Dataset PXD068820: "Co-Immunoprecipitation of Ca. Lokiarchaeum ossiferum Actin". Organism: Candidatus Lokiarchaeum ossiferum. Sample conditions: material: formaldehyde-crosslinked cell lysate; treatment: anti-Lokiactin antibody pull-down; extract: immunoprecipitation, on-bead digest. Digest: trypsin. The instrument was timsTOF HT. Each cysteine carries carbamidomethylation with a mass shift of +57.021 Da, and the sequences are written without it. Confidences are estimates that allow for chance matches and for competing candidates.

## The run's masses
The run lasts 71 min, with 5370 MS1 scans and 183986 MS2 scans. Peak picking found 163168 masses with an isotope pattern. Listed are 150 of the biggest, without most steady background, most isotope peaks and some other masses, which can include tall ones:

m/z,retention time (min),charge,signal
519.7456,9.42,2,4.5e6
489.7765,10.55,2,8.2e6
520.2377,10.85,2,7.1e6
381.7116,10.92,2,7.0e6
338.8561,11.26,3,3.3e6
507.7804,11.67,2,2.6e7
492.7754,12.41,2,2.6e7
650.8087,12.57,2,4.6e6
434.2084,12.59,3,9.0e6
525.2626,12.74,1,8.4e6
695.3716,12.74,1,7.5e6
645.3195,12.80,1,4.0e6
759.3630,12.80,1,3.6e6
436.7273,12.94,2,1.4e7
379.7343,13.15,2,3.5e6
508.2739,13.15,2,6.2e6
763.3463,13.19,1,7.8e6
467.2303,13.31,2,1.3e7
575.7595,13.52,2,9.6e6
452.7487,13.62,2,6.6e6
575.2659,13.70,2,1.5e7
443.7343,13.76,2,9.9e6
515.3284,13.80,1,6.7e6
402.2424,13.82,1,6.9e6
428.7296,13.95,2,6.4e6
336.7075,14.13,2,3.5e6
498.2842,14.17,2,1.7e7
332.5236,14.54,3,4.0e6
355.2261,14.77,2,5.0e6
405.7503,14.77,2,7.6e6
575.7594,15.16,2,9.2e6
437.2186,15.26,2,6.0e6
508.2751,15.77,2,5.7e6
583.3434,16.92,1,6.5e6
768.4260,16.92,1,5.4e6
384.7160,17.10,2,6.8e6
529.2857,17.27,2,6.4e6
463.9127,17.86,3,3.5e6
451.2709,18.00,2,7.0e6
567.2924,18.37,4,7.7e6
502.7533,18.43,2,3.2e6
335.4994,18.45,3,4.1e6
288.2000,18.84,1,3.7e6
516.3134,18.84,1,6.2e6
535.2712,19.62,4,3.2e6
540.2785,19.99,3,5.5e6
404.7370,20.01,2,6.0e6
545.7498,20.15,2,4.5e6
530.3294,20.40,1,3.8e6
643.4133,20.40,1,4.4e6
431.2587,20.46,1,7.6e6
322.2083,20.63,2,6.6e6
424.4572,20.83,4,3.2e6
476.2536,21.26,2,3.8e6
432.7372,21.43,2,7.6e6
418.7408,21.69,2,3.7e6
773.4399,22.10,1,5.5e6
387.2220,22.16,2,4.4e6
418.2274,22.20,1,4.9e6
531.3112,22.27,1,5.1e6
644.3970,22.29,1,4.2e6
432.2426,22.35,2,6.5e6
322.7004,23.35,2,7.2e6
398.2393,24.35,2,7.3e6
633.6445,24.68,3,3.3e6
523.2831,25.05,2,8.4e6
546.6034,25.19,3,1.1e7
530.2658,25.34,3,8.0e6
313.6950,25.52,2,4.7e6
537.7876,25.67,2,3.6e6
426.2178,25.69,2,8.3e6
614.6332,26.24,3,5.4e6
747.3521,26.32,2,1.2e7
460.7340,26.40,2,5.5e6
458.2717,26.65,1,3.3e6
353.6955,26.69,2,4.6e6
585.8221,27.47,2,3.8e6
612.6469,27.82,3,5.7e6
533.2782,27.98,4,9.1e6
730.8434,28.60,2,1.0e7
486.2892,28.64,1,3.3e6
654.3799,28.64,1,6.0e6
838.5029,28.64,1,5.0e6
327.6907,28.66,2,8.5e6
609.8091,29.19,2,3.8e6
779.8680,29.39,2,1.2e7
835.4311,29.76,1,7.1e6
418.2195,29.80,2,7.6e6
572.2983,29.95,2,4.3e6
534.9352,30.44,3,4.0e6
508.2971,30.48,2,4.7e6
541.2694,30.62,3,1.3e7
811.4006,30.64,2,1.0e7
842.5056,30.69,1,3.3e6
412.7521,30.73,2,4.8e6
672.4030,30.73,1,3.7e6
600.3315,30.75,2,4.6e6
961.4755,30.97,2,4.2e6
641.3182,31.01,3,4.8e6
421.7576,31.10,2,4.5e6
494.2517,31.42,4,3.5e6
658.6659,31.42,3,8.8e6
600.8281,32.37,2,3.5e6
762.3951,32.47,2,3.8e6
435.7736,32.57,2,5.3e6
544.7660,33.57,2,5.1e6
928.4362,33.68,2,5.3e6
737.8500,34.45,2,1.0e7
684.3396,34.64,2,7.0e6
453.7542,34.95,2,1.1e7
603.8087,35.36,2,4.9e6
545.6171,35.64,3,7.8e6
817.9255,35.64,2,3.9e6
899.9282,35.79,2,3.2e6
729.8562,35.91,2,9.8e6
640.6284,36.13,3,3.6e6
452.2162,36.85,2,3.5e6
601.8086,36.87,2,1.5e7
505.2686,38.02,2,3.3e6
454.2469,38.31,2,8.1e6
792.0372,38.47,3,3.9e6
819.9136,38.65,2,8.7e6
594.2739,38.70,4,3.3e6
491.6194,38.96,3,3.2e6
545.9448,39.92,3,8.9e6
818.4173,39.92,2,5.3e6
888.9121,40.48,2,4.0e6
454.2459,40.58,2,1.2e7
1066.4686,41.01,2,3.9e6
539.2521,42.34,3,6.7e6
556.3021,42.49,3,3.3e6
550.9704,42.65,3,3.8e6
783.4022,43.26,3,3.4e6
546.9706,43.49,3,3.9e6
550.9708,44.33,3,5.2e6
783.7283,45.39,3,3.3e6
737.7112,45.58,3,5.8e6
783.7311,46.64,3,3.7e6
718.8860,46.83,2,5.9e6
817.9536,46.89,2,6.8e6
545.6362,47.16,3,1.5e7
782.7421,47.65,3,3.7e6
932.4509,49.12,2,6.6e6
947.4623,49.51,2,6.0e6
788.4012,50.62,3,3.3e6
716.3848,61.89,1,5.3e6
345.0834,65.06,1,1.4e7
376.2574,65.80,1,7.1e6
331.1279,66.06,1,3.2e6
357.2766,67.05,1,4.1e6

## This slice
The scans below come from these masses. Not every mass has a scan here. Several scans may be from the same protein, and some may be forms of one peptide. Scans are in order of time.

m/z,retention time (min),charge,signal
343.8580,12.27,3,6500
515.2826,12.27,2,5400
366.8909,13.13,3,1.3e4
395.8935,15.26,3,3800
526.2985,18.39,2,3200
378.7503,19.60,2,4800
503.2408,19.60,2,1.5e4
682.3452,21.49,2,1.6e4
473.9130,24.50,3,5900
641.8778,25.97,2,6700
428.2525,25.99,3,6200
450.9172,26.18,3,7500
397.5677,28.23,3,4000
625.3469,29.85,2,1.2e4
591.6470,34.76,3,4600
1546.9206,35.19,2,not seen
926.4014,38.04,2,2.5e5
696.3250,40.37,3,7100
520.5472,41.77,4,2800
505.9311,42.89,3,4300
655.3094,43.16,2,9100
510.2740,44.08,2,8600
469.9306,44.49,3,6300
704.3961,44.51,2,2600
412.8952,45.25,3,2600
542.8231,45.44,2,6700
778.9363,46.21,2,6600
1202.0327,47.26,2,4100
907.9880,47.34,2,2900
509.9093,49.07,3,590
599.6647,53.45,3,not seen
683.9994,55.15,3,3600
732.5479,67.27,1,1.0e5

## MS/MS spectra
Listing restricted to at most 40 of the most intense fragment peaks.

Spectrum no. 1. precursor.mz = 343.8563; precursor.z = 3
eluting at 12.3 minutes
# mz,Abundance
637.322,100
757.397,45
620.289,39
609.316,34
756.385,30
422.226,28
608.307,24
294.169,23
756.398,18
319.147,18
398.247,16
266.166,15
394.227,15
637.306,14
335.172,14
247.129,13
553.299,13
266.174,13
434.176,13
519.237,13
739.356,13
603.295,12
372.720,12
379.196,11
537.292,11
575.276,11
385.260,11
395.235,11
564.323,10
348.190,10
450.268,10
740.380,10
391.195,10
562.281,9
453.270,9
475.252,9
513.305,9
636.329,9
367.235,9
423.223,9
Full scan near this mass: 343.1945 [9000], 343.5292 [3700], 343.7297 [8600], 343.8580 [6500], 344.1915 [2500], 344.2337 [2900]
Assignment: RHQASGFVK
How sure: 90%
Source protein: Uncharacterized protein (NEF87_001340, A0ABY6HNH3)
Marked peaks: 266.17: a2, 294.17: b2, 391.20: int. SGFV, 394.23: a3, 422.23: b3, 450.27: y4, 475.25: b4-H2O, 562.28: b5-H2O, 620.29: b6-NH3, 637.32: b6

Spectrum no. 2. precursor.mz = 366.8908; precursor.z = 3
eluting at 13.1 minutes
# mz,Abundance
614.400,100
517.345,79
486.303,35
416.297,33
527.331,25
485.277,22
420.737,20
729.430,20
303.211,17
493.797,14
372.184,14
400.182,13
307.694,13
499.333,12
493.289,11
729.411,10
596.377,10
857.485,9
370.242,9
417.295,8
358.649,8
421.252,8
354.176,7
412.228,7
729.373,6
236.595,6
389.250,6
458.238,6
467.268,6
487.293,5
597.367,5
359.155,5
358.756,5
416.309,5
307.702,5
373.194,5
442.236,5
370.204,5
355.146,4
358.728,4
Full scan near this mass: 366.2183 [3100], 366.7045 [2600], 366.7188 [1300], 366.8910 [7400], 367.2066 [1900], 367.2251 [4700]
Assignment: LKQDPTIRK
How sure: 99%
Source protein: GTP-binding protein (NEF87_004951, A0ABY6HZ94)
Marked peaks: 303.21: y2, 307.70: y5^2, 370.24: b3, 372.18: int. KQD, 416.30: y3, 420.74: y7-NH3^2, 467.27: b4-H2O, 485.28: b4, 493.29: y8^2, 499.33: y4-H2O, 517.35: y4, 596.38: y5-H2O, 597.37: y5-NH3, 614.40: y5, 729.43: y6, 857.49: y7

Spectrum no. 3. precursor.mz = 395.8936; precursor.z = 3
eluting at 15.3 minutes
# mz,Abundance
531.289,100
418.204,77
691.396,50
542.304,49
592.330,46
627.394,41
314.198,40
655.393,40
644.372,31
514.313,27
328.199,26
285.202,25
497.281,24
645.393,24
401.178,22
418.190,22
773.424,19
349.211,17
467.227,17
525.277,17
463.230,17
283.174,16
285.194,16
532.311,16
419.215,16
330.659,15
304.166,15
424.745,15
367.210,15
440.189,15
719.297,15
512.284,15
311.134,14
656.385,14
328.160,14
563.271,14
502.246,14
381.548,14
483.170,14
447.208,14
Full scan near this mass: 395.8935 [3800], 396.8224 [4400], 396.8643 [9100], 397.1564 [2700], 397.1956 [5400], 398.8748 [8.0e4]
Assignment: RKQELINER
How sure: 99%
Source protein: RNA polymerase-associated protein RapA (NEF87_000478, A0ABY6HLL0)
Marked peaks: 285.20: b2, 304.17: y2, 328.20: b5^2, 401.18: y3-NH3, 418.20: y3, 497.28: b8-H2O^2, 514.31: a4, 525.28: b4-NH3, 531.29: y4, 542.30: b4, 627.39: a5, 644.37: y5, 655.39: b5, 773.42: y6

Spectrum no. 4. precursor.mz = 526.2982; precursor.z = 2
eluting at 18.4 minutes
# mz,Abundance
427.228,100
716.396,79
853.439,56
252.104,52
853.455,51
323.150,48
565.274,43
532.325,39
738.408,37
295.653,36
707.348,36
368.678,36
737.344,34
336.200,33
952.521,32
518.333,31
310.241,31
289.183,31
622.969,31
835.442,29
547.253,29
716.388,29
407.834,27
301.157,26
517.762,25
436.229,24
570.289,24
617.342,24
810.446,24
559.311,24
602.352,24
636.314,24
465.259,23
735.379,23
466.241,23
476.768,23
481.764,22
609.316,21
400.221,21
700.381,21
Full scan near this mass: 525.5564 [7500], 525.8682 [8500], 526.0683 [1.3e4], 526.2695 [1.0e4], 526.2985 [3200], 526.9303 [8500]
Assignment: VVHNALEAAK
How sure: 99%
Source protein: Ornithine carbamoyltransferase (NEF87_004675, A0ABY6HXZ8)
Marked peaks: 289.18: y3, 336.20: b3, 400.22: y4-H2O, 427.23: y8^2, 436.23: int. HNAL, 476.77: y9^2, 602.35: y6, 617.34: b6-NH3, 716.40: y7, 835.44: y8-H2O, 853.46: y8, 952.52: y9

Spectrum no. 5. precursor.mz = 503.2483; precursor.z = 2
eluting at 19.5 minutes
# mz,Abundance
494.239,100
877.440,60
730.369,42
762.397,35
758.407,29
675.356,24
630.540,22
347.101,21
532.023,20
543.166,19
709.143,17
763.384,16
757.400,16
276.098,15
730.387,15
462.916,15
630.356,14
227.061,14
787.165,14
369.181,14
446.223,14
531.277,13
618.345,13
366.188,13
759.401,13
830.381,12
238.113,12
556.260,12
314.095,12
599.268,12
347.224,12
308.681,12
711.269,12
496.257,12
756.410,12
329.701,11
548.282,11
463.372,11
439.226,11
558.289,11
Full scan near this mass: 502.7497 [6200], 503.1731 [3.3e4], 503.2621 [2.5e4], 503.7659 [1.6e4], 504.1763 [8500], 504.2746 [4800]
Assignment: QDSGDGVSIK
How sure: 99%
Source protein: OB domain-containing protein (NEF87_002662, A0ABY6HU33)
Marked peaks: 314.10: b3-NH3, 347.22: y3, 494.24: precursor-H2O^2, 543.17: b6-NH3, 618.35: y6, 675.36: y7, 762.40: y8, 877.44: y9

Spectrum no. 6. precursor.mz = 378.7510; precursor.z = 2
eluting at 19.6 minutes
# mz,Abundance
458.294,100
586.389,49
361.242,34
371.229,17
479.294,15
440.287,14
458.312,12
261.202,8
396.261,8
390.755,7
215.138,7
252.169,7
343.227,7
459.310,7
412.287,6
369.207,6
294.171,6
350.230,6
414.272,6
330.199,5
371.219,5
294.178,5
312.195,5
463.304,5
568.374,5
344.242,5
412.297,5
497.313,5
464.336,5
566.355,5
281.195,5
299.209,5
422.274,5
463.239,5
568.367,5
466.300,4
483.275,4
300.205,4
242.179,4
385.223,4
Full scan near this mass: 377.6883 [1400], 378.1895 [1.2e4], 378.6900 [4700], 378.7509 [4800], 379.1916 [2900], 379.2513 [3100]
Assignment: GLKPTLK
How sure: 90%
Source protein: GTP-binding protein (NEF87_004951, A0ABY6HZ94)
Marked peaks: 215.14: int. TL, 281.20: b3-H2O, 299.21: b3, 361.24: y3, 396.26: b4, 440.29: y4-H2O, 458.29: y4, 479.29: b5-H2O, 497.31: b5, 568.37: y5-H2O, 586.39: y5

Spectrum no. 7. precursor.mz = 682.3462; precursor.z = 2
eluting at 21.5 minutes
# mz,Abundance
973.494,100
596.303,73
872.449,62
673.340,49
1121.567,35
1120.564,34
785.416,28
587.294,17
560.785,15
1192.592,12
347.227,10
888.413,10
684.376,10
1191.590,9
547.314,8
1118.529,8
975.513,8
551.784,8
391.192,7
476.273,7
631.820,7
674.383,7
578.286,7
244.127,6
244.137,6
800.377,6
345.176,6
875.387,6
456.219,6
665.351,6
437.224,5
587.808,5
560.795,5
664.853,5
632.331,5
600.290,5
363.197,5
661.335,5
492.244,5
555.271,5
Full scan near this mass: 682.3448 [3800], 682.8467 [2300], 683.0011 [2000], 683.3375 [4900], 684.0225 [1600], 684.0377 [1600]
Assignment: TAAFTSTHAETVK
How sure: 99%
Source protein: RNA polymerase-associated protein RapA (NEF87_000478, A0ABY6HLL0)
Marked peaks: 244.13: b3, 347.23: y3, 391.19: b4, 476.27: y4, 492.24: b5, 547.31: y5, 551.78: y10-H2O^2, 560.79: y10^2, 587.29: y11-H2O^2, 596.30: y11^2, 600.29: b12-H2O^2, 631.82: y12^2, 673.34: precursor-H2O^2, 684.38: y6, 785.42: y7, 872.45: y8, 888.41: b9, 973.49: y9, 1118.53: b11, 1120.56: y10, 1121.57: y10 isotope, 1191.59: y11, 1192.59: y11 isotope

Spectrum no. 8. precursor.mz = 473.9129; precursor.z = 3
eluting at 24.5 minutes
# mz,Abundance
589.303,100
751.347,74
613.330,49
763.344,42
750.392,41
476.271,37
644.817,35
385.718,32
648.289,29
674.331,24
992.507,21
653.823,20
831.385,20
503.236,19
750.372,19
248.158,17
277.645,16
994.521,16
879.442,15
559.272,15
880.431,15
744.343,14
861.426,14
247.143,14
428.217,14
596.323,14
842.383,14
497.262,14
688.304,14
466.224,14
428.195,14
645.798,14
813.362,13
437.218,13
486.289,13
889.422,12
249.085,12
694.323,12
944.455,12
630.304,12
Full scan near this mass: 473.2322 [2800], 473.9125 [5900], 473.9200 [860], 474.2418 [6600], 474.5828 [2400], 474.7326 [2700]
Assignment: LEANIEHHLDTK
How sure: 99%
Source protein: Uncharacterized protein (NEF87_001340, A0ABY6HNH3)
Marked peaks: 248.16: y2, 428.22: b4, 476.27: y4, 503.24: int. HHLD, 589.30: y10^2, 613.33: y5, 644.82: y11-H2O^2, 653.82: y11^2, 750.39: y6, 861.43: y7-H2O, 879.44: y7, 944.46: b8, 992.51: y8

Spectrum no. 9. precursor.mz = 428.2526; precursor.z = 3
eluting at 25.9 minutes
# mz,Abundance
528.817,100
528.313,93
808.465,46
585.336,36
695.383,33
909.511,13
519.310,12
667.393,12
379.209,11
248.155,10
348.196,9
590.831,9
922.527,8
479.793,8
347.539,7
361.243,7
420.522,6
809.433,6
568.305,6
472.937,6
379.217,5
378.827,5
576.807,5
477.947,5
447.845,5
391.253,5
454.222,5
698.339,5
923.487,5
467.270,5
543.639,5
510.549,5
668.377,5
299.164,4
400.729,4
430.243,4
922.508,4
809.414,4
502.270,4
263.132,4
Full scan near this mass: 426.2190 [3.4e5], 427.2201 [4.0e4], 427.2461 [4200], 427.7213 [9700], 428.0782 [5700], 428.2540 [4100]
Assignment: INPVRDQVITK
How sure: 99%
Source protein: OB domain-containing protein (NEF87_002662, A0ABY6HU33)
Marked peaks: 348.20: b6^2, 361.24: y3, 467.27: int. NPVR, 479.79: y8^2, 519.31: y9-H2O^2, 528.31: y9^2, 528.82: y9^2 isotope, 585.34: y10^2, 695.38: b6, 922.51: b8

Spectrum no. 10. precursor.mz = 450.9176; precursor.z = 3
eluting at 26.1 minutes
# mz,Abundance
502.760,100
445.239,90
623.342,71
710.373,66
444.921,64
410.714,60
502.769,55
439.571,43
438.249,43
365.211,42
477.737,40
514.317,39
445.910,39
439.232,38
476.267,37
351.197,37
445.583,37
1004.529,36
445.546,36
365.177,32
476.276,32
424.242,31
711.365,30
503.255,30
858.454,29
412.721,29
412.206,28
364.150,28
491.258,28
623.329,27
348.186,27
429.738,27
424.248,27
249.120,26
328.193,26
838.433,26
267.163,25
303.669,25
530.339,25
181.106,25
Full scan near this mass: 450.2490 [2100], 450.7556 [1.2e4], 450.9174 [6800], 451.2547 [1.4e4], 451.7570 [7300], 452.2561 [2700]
Assignment: RKLDQSFEISK
How sure: 99%
Source protein: OB domain-containing protein (NEF87_002662, A0ABY6HU33)
Marked peaks: 364.15: int. SFE, 410.71: y7-H2O^2, 444.92: precursor-H2O^3, 445.24: precursor-NH3^3, 476.28: y4, 502.76: b8^2, 623.34: y5, 710.37: y6, 711.37: b6-NH3, 838.43: y7, 858.45: b7-NH3, 1004.53: b8

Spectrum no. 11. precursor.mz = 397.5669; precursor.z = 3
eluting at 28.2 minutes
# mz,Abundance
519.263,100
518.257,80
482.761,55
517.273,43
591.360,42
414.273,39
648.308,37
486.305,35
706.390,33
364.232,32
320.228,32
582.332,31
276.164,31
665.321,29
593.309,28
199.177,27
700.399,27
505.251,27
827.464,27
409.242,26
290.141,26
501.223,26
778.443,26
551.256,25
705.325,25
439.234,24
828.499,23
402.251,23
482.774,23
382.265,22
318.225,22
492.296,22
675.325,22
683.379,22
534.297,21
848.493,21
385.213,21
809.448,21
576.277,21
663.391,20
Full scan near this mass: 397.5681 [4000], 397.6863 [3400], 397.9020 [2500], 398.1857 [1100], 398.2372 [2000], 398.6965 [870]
Assignment: IIHQVDAPGLK
How sure: 99%
Source protein: Alanyl-tRNA editing protein AlaX-M (NEF87_001369, A0ABY6HNJ6)
Marked peaks: 199.18: a2, 364.23: b3, 414.27: y4, 482.76: y9^2, 492.30: b4, 582.33: y6-H2O, 591.36: b5, 706.39: b6, 809.45: y8-H2O, 827.46: y8

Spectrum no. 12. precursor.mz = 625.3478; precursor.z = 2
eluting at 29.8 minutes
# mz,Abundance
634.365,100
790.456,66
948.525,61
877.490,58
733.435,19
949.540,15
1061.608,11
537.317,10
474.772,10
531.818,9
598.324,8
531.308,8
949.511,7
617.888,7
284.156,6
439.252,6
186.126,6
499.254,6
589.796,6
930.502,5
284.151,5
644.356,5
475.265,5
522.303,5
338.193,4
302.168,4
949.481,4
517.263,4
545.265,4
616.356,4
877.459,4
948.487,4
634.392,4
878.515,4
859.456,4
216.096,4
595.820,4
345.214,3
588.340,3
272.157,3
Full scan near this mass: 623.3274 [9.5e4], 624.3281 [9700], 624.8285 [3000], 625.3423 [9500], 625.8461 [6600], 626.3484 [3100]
Assignment: STLASGVPSRFK
How sure: 99%
Marked peaks: 216.10: int. ASG, 284.16: b3-H2O, 302.17: b3, 439.25: y8^2, 474.77: y9^2, 499.25: b6-H2O, 517.26: b6, 522.30: y10-H2O^2, 531.31: y10^2, 537.32: y4, 598.32: b7-H2O, 616.36: y5-H2O, 634.37: y5, 733.44: y6, 790.46: y7, 877.49: y8, 930.50: y9-H2O, 948.53: y9, 1061.61: y10

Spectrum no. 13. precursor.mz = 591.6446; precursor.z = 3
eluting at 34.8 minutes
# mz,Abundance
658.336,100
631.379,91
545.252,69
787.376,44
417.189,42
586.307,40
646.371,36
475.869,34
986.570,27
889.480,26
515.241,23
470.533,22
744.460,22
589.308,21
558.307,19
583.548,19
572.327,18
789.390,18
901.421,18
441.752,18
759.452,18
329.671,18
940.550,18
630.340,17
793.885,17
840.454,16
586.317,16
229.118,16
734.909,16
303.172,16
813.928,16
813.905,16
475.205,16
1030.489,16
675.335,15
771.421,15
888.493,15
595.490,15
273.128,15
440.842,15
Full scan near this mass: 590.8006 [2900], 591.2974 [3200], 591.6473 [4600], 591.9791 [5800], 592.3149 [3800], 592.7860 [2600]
Assignment: RMEQLENQINKLEK
How sure: 99%
Source protein: Uncharacterized protein (NEF87_001340, A0ABY6HNH3)
Marked peaks: 273.13: b4^2, 329.67: b5^2, 417.19: b3, 515.24: b8^2, 545.25: b4, 558.31: y9^2, 630.34: a5, 631.38: y5, 658.34: b5, 744.46: y6, 787.38: b6, 813.93: b13^2, 901.42: b7, 986.57: y8

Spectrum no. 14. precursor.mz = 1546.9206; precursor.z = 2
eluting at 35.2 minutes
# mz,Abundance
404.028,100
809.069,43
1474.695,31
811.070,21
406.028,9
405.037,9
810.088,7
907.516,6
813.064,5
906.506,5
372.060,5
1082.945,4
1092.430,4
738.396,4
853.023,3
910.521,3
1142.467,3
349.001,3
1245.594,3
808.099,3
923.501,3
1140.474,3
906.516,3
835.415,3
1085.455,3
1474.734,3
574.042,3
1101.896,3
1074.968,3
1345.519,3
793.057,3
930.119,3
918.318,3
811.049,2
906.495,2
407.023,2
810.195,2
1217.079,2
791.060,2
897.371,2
Assignment: no confident match

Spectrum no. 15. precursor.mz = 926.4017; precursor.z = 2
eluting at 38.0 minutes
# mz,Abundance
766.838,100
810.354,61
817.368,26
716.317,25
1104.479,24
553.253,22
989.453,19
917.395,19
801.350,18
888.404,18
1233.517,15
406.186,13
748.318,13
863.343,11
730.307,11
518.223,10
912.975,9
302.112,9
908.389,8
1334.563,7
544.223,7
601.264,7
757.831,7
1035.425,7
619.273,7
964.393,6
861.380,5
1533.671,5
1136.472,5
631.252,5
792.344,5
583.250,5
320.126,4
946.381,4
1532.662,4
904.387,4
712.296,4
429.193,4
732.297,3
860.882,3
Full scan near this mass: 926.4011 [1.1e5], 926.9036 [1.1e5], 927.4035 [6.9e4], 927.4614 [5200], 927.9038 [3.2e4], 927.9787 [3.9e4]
Assignment: unidentified

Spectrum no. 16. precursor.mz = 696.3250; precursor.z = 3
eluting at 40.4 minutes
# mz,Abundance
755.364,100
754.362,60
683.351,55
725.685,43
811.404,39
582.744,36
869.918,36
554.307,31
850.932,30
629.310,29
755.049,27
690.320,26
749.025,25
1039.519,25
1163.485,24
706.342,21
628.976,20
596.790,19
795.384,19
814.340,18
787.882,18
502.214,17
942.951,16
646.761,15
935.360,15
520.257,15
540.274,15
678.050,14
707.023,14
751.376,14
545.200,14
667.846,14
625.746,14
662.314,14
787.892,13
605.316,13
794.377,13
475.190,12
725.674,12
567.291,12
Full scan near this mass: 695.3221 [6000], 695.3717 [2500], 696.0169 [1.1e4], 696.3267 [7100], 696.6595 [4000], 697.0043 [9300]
Assignment: DSFYGHNNIDLQEIEHR
How sure: 99%
Source protein: RNA polymerase-associated protein RapA (NEF87_000478, A0ABY6HLL0)
Marked peaks: 520.26: y8^2, 554.31: y4, 683.35: y5, 690.32: precursor-H2O^3, 787.88: y13^2, 794.38: y6-NH3, 811.40: y6, 935.36: b8, 942.95: y15^2, 1039.52: y8, 1163.49: b10

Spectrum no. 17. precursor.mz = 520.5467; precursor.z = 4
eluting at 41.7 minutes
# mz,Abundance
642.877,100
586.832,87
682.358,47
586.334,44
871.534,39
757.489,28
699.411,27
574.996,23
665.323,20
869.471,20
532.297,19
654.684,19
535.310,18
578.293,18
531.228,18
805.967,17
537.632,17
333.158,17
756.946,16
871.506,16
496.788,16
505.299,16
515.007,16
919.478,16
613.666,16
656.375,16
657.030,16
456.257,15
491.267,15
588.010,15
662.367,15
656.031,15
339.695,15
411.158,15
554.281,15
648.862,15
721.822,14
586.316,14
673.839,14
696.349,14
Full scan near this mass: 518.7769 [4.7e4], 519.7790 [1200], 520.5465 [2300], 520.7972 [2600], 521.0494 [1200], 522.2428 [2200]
Assignment: IKDPNNLIYHNLEVLRK
How sure: 90%
Source protein: OB domain-containing protein (NEF87_002662, A0ABY6HU33)
Marked peaks: 575.00: y14^3, 586.33: y9^2, 642.88: y10^2, 656.03: y16^3, 665.32: b6-NH3, 682.36: b6, 699.41: y11^2, 757.49: y6, 871.53: y7

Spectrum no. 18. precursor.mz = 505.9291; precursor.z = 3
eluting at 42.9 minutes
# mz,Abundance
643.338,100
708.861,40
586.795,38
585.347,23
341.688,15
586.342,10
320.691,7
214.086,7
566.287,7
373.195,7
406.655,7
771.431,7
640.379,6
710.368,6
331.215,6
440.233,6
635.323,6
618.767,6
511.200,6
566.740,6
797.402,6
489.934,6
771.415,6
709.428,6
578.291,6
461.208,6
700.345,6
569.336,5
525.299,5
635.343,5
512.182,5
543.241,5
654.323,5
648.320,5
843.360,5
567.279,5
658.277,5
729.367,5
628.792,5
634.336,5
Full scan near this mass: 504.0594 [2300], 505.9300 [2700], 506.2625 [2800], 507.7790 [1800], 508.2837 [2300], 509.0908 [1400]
Assignment: VMLFDIDHVDRR
How sure: 99%
Source protein: N-acetyltransferase domain-containing protein (NEF87_003459, A0ABY6HXJ0)
Marked peaks: 331.22: y2, 341.69: y5^2, 578.29: y9-NH3^2, 586.80: y9^2, 634.34: y10-H2O^2, 643.34: y10^2, 700.35: y11-NH3^2, 708.86: y11^2, 797.40: y6

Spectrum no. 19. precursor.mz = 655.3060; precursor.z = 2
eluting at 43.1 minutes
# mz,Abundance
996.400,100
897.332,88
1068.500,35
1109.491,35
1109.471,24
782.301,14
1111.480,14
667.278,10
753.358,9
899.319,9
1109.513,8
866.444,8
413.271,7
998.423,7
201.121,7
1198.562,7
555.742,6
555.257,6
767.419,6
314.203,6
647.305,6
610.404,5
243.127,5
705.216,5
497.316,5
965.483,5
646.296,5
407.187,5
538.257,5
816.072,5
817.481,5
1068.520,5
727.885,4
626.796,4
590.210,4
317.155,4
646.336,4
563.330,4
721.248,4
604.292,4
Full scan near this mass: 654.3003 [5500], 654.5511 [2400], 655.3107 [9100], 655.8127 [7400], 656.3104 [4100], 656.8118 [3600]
Assignment: SLLVDDMEMEK
How sure: 99%
Source protein: GTP-binding protein (NEF87_004951, A0ABY6HZ94)
Marked peaks: 201.12: b2, 314.20: b3, 413.27: b4, 646.30: precursor-H2O^2, 667.28: y5, 782.30: y6, 897.33: y7, 996.40: y8, 1109.49: y9

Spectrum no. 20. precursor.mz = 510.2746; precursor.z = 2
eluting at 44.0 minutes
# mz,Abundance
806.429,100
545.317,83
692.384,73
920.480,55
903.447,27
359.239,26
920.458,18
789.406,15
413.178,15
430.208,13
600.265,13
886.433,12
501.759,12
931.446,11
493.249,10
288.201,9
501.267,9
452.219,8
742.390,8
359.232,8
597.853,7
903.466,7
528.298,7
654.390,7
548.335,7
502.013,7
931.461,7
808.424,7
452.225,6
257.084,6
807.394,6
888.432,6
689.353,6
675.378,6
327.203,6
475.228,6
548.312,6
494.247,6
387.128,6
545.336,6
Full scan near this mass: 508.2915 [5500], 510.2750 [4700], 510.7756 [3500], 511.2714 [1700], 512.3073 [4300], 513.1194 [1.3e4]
Assignment: VNNFWAIR
How sure: 99%
Source protein: Uncharacterized protein (NEF87_001340, A0ABY6HNH3)
Marked peaks: 288.20: y2, 359.24: y3, 452.23: y7-NH3^2, 475.23: b4, 501.27: precursor-H2O^2, 501.76: precursor-NH3^2, 545.32: y4, 692.38: y5, 789.41: y6-NH3, 806.43: y6, 903.45: y7-NH3, 920.48: y7

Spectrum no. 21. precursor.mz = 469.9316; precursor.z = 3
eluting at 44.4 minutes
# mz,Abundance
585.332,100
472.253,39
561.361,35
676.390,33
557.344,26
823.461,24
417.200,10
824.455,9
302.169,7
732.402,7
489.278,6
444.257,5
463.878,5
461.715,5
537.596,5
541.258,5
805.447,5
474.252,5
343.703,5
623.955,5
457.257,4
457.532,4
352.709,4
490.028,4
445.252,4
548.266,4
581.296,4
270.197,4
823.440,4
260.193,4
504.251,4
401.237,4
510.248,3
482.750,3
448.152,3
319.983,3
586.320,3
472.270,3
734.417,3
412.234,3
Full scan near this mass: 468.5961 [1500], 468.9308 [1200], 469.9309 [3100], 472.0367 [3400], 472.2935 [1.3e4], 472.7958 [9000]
Assignment: IRDSIFDSTIIK
How sure: 99%
Source protein: Uncharacterized protein (NEF87_001340, A0ABY6HNH3)
Marked peaks: 260.19: y2, 270.20: b2, 412.23: y7^2, 417.20: int. DSTI, 444.26: a4, 472.25: b4, 557.34: a5, 561.36: y5, 585.33: b5, 676.39: y6, 732.40: b6, 805.45: y7-H2O, 823.46: y7

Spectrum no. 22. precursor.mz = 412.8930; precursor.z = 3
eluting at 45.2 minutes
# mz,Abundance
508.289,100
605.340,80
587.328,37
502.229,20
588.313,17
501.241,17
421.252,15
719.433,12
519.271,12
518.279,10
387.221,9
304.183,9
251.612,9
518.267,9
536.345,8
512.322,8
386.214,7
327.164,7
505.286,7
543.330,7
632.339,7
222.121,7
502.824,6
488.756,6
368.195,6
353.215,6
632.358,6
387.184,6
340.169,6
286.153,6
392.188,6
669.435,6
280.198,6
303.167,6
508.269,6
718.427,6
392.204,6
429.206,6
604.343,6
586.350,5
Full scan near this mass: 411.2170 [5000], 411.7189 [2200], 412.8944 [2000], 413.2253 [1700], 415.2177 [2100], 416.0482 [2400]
Assignment: QKFDLPSFVR
How sure: 90%
Source protein: GTP-binding protein (NEF87_004951, A0ABY6HZ94)
Marked peaks: 386.21: b3-H2O, 421.25: y3, 501.24: b4-H2O, 502.23: b4-NH3, 508.29: y4, 587.33: y5-H2O, 588.31: y5-NH3, 604.34: a5, 605.34: y5, 632.34: b5, 718.43: y6

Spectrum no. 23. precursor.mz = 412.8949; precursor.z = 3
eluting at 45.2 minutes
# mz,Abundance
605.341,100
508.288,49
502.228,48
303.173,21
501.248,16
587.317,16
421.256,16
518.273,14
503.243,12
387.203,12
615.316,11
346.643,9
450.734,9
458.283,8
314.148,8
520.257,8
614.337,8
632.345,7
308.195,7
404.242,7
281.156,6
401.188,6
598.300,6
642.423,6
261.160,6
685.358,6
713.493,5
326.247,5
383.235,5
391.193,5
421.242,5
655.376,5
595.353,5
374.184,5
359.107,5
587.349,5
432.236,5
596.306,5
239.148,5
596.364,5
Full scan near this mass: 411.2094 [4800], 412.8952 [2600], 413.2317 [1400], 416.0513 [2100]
The same precursor as scan 22 and at about the same time. The peaks in common include scan 22's b5, y3, y4 and y5.
Assignment: QKFDLPSFVR
How sure: 90%
Source protein: GTP-binding protein (NEF87_004951, A0ABY6HZ94)
Marked peaks: 239.15: b2-H2O, 303.17: y5^2, 387.20: b3-NH3, 421.26: y3, 501.25: b4-H2O, 502.23: b4-NH3, 508.29: y4, 605.34: y5, 615.32: b5-NH3, 632.35: b5

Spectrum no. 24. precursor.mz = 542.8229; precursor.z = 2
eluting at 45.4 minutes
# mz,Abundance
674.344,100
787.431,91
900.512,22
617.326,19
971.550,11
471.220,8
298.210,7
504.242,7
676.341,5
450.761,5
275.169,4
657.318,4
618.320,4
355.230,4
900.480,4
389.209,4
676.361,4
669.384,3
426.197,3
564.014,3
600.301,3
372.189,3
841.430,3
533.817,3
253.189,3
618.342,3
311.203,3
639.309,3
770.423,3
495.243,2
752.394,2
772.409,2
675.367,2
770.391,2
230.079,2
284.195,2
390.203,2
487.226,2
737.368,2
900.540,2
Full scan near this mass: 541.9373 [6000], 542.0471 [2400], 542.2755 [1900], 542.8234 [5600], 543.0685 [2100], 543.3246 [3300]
Assignment: LAILGLDNAGK
How sure: 99%
Source protein: GTP-binding protein (NEF87_004951, A0ABY6HZ94)
Marked peaks: 275.17: y3, 284.20: int. ILG, 298.21: b3, 355.23: int. AILG, 372.19: y4-NH3, 389.21: y4, 450.76: y9^2, 504.24: y5, 533.82: precursor-H2O^2, 600.30: y6-NH3, 617.33: y6, 657.32: y7-NH3, 674.34: y7, 770.39: y8-NH3, 787.43: y8, 900.51: y9, 971.55: y10

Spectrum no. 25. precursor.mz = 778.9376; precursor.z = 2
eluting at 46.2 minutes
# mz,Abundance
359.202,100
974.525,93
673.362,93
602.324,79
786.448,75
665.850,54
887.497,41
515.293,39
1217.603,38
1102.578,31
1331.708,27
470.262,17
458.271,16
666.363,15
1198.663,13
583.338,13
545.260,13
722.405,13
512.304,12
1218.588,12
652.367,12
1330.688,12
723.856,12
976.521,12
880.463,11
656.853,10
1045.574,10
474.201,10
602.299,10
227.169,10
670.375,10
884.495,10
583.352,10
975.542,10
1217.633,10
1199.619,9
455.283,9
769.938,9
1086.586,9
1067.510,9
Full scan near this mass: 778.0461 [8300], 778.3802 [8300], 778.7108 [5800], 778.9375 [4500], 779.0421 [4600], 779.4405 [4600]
Assignment: DIGILASKDPVALDK as its M+2 isotope
How sure: 25%
Source protein: Ion-translocating oxidoreductase complex subunit B (NEF87_002302, A0ABY6HT22), if the peptide is right
Marked peaks: 512.30: b5, 583.35: b6, 652.37: b7-H2O, 670.38: b7

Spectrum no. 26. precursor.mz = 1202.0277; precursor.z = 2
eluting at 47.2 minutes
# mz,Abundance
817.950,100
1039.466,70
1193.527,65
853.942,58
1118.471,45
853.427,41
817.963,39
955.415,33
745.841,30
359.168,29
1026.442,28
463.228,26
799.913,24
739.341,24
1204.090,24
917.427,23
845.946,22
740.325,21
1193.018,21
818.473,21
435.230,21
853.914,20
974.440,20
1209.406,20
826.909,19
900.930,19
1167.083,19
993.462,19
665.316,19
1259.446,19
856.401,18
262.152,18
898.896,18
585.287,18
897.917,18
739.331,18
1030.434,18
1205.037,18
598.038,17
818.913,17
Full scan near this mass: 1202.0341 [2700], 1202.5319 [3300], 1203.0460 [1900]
Assignment: EVVEQNSEDSFLAESFESNSR
How sure: 90%
Source protein: OB domain-containing protein (NEF87_002662, A0ABY6HU33)
Marked peaks: 262.15: y2, 359.17: y3-NH3, 463.23: y4, 585.29: b5, 739.34: y6, 955.42: y8, 1026.44: y9, 1030.43: b9, 1193.02: precursor-H2O^2, 1193.53: precursor-NH3^2

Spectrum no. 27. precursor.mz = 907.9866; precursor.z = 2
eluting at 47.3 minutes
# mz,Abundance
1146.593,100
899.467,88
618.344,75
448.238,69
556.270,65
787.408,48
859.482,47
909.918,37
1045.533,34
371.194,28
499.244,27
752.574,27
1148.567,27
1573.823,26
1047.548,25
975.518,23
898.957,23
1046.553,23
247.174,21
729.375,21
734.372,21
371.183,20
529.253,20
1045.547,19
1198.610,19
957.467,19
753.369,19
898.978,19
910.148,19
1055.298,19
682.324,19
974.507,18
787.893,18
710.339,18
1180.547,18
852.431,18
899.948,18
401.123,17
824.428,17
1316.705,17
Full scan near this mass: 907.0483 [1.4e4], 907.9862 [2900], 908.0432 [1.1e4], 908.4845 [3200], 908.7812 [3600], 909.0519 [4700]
Assignment: LQEQGLTADLQGISDVK
How sure: 99%
Source protein: RNA polymerase-associated protein RapA (NEF87_000478, A0ABY6HLL0)
Marked peaks: 371.19: b3, 448.24: y4, 499.24: b4, 556.27: b5, 618.34: y6, 729.38: y7-NH3, 753.37: b7-NH3, 787.41: y15^2, 824.43: b8-NH3, 859.48: y8, 898.98: precursor-H2O^2, 899.47: precursor-NH3^2, 974.51: y9, 1045.55: y10, 1046.55: y10 isotope, 1047.55: y10 2nd isotope, 1146.59: y11, 1316.71: y13, 1573.82: y15

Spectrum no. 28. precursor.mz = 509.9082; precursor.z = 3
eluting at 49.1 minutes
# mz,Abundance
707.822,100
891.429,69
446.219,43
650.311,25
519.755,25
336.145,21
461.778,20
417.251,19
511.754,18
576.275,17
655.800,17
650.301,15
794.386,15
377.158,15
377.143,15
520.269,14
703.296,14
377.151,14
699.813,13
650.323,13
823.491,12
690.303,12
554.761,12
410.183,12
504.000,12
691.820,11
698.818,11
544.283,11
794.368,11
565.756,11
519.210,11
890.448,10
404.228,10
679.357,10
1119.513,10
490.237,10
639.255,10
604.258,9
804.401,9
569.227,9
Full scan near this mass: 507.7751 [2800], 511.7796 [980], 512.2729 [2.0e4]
Assignment: IDFNFPDFDRNK
How sure: 99%
Source protein: Alanyl-tRNA editing protein AlaX-M (NEF87_001369, A0ABY6HNJ6)
Marked peaks: 377.14: int. DFN, 417.25: y3, 446.22: y7^2, 490.24: b4, 519.76: y8^2, 650.31: y10^2, 679.36: y5, 698.82: y11-H2O^2, 707.82: y11^2, 794.39: y6, 891.43: y7

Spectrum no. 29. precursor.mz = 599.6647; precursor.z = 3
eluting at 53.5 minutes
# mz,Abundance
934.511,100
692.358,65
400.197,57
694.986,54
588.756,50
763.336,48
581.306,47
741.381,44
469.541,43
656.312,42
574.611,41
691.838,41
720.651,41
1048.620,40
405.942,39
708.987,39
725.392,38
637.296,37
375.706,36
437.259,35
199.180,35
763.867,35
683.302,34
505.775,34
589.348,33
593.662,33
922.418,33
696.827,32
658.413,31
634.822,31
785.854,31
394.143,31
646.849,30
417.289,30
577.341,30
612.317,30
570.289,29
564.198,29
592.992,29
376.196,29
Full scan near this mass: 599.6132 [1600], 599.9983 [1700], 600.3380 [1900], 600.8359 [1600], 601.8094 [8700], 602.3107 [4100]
Assignment: REVDHIIFEELVLGK
How sure: 90%
Source protein: Aspartate racemase (NEF87_000894, A0ABY6HQ67)
Marked peaks: 375.71: b6^2, 505.78: b8^2, 570.29: b9^2, 593.66: precursor-H2O^3, 634.82: b10^2, 637.30: b5, 658.41: y6, 934.51: y8

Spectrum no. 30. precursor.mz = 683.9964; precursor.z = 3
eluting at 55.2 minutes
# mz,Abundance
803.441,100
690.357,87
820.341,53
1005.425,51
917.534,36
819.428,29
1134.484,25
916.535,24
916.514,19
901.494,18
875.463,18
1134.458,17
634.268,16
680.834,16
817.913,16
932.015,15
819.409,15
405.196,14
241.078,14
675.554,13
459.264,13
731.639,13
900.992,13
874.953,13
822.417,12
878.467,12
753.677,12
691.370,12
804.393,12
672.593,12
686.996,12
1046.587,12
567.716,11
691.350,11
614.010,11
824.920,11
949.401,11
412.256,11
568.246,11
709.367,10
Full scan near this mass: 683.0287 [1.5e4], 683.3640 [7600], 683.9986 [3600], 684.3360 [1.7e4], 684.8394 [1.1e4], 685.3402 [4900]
Assignment: RTFIGDLIEGQWNDEEK
How sure: 90%
Source protein: OB domain-containing protein (NEF87_002662, A0ABY6HU33)
Marked peaks: 405.20: y3, 634.27: y5, 680.83: y11^2, 690.36: b6, 803.44: b7, 820.34: y6, 916.54: b8, 1005.43: y8, 1134.46: y9

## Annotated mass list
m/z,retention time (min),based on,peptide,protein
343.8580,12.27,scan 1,RHQASGFVK,Uncharacterized protein (A0ABY6HNH3)
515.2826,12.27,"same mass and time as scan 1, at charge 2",RHQASGFVK,Uncharacterized protein (A0ABY6HNH3)
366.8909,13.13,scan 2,LKQDPTIRK,GTP-binding protein (A0ABY6HZ94)
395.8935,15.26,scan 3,RKQELINER,RNA polymerase-associated protein RapA (A0ABY6HLL0)
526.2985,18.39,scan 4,VVHNALEAAK,Ornithine carbamoyltransferase (A0ABY6HXZ8)
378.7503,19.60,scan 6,GLKPTLK,GTP-binding protein (A0ABY6HZ94)
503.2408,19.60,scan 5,QDSGDGVSIK,OB domain-containing protein (A0ABY6HU33)
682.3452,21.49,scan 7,TAAFTSTHAETVK,RNA polymerase-associated protein RapA (A0ABY6HLL0)
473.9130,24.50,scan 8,LEANIEHHLDTK,Uncharacterized protein (A0ABY6HNH3)
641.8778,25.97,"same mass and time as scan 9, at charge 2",INPVRDQVITK,OB domain-containing protein (A0ABY6HU33)
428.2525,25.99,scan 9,INPVRDQVITK,OB domain-containing protein (A0ABY6HU33)
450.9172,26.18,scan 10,RKLDQSFEISK,OB domain-containing protein (A0ABY6HU33)
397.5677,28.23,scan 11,IIHQVDAPGLK,Alanyl-tRNA editing protein AlaX-M (A0ABY6HNJ6)
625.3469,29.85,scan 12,STLASGVPSRFK,-
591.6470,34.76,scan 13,RMEQLENQINKLEK,Uncharacterized protein (A0ABY6HNH3)
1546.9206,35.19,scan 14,unknown,-
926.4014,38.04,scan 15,unknown,-
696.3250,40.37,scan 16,DSFYGHNNIDLQEIEHR,RNA polymerase-associated protein RapA (A0ABY6HLL0)
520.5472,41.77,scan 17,IKDPNNLIYHNLEVLRK,OB domain-containing protein (A0ABY6HU33)
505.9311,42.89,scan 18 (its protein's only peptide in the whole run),VMLFDIDHVDRR,N-acetyltransferase domain-containing protein (A0ABY6HXJ0) (rests on one peptide)
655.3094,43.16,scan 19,SLLVDDMEMEK,GTP-binding protein (A0ABY6HZ94)
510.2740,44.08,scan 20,VNNFWAIR,Uncharacterized protein (A0ABY6HNH3)
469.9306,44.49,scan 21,IRDSIFDSTIIK,Uncharacterized protein (A0ABY6HNH3)
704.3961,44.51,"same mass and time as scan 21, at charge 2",IRDSIFDSTIIK,Uncharacterized protein (A0ABY6HNH3)
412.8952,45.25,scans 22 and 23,QKFDLPSFVR,GTP-binding protein (A0ABY6HZ94)
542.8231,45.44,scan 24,LAILGLDNAGK,GTP-binding protein (A0ABY6HZ94)
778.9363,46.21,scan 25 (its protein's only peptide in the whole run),DIGILASKDPVALDK as its M+2 isotope (only a guess),"Ion-translocating oxidoreductase complex subunit B (A0ABY6HT22), if the peptide is right (rests on one peptide)"
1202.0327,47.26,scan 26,EVVEQNSEDSFLAESFESNSR,OB domain-containing protein (A0ABY6HU33)
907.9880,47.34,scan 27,LQEQGLTADLQGISDVK,RNA polymerase-associated protein RapA (A0ABY6HLL0)
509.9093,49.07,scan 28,IDFNFPDFDRNK,Alanyl-tRNA editing protein AlaX-M (A0ABY6HNJ6)
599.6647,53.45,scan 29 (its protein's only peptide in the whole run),REVDHIIFEELVLGK,Aspartate racemase (A0ABY6HQ67) (rests on one peptide)
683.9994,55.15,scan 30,RTFIGDLIEGQWNDEEK,OB domain-containing protein (A0ABY6HU33)
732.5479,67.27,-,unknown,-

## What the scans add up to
- Scans 1, 8, 13, 20 and 21: 5 peptides of Uncharacterized protein (NEF87_001340, A0ABY6HNH3). These scans cover residues 28-35, 127-135, 213-224, 247-258 and 263-276 of its 290 residues.
- Scans 2, 6, 19, 22, 23 and 24: 5 peptides of GTP-binding protein (NEF87_004951, A0ABY6HZ94). These scans cover residues 17-27, 36-52, 140-148 and 319-329 of its 333 residues.
- Scans 3, 7, 16 and 27: 4 peptides of RNA polymerase-associated protein RapA (NEF87_000478, A0ABY6HLL0). These scans cover residues 695-711, 817-829, 911-919 and 926-942 of its 959 residues.
- Scans 5, 9, 10, 17, 26 and 30: 6 peptides of OB domain-containing protein (NEF87_002662, A0ABY6HU33). These scans cover residues 22-38, 61-81, 137-164, 199-209 and 232-241 of its 278 residues.
- Scans 11 and 28: 2 peptides of Alanyl-tRNA editing protein AlaX-M (NEF87_001369, A0ABY6HNJ6). These scans cover residues 70-80 and 131-142 of its 237 residues.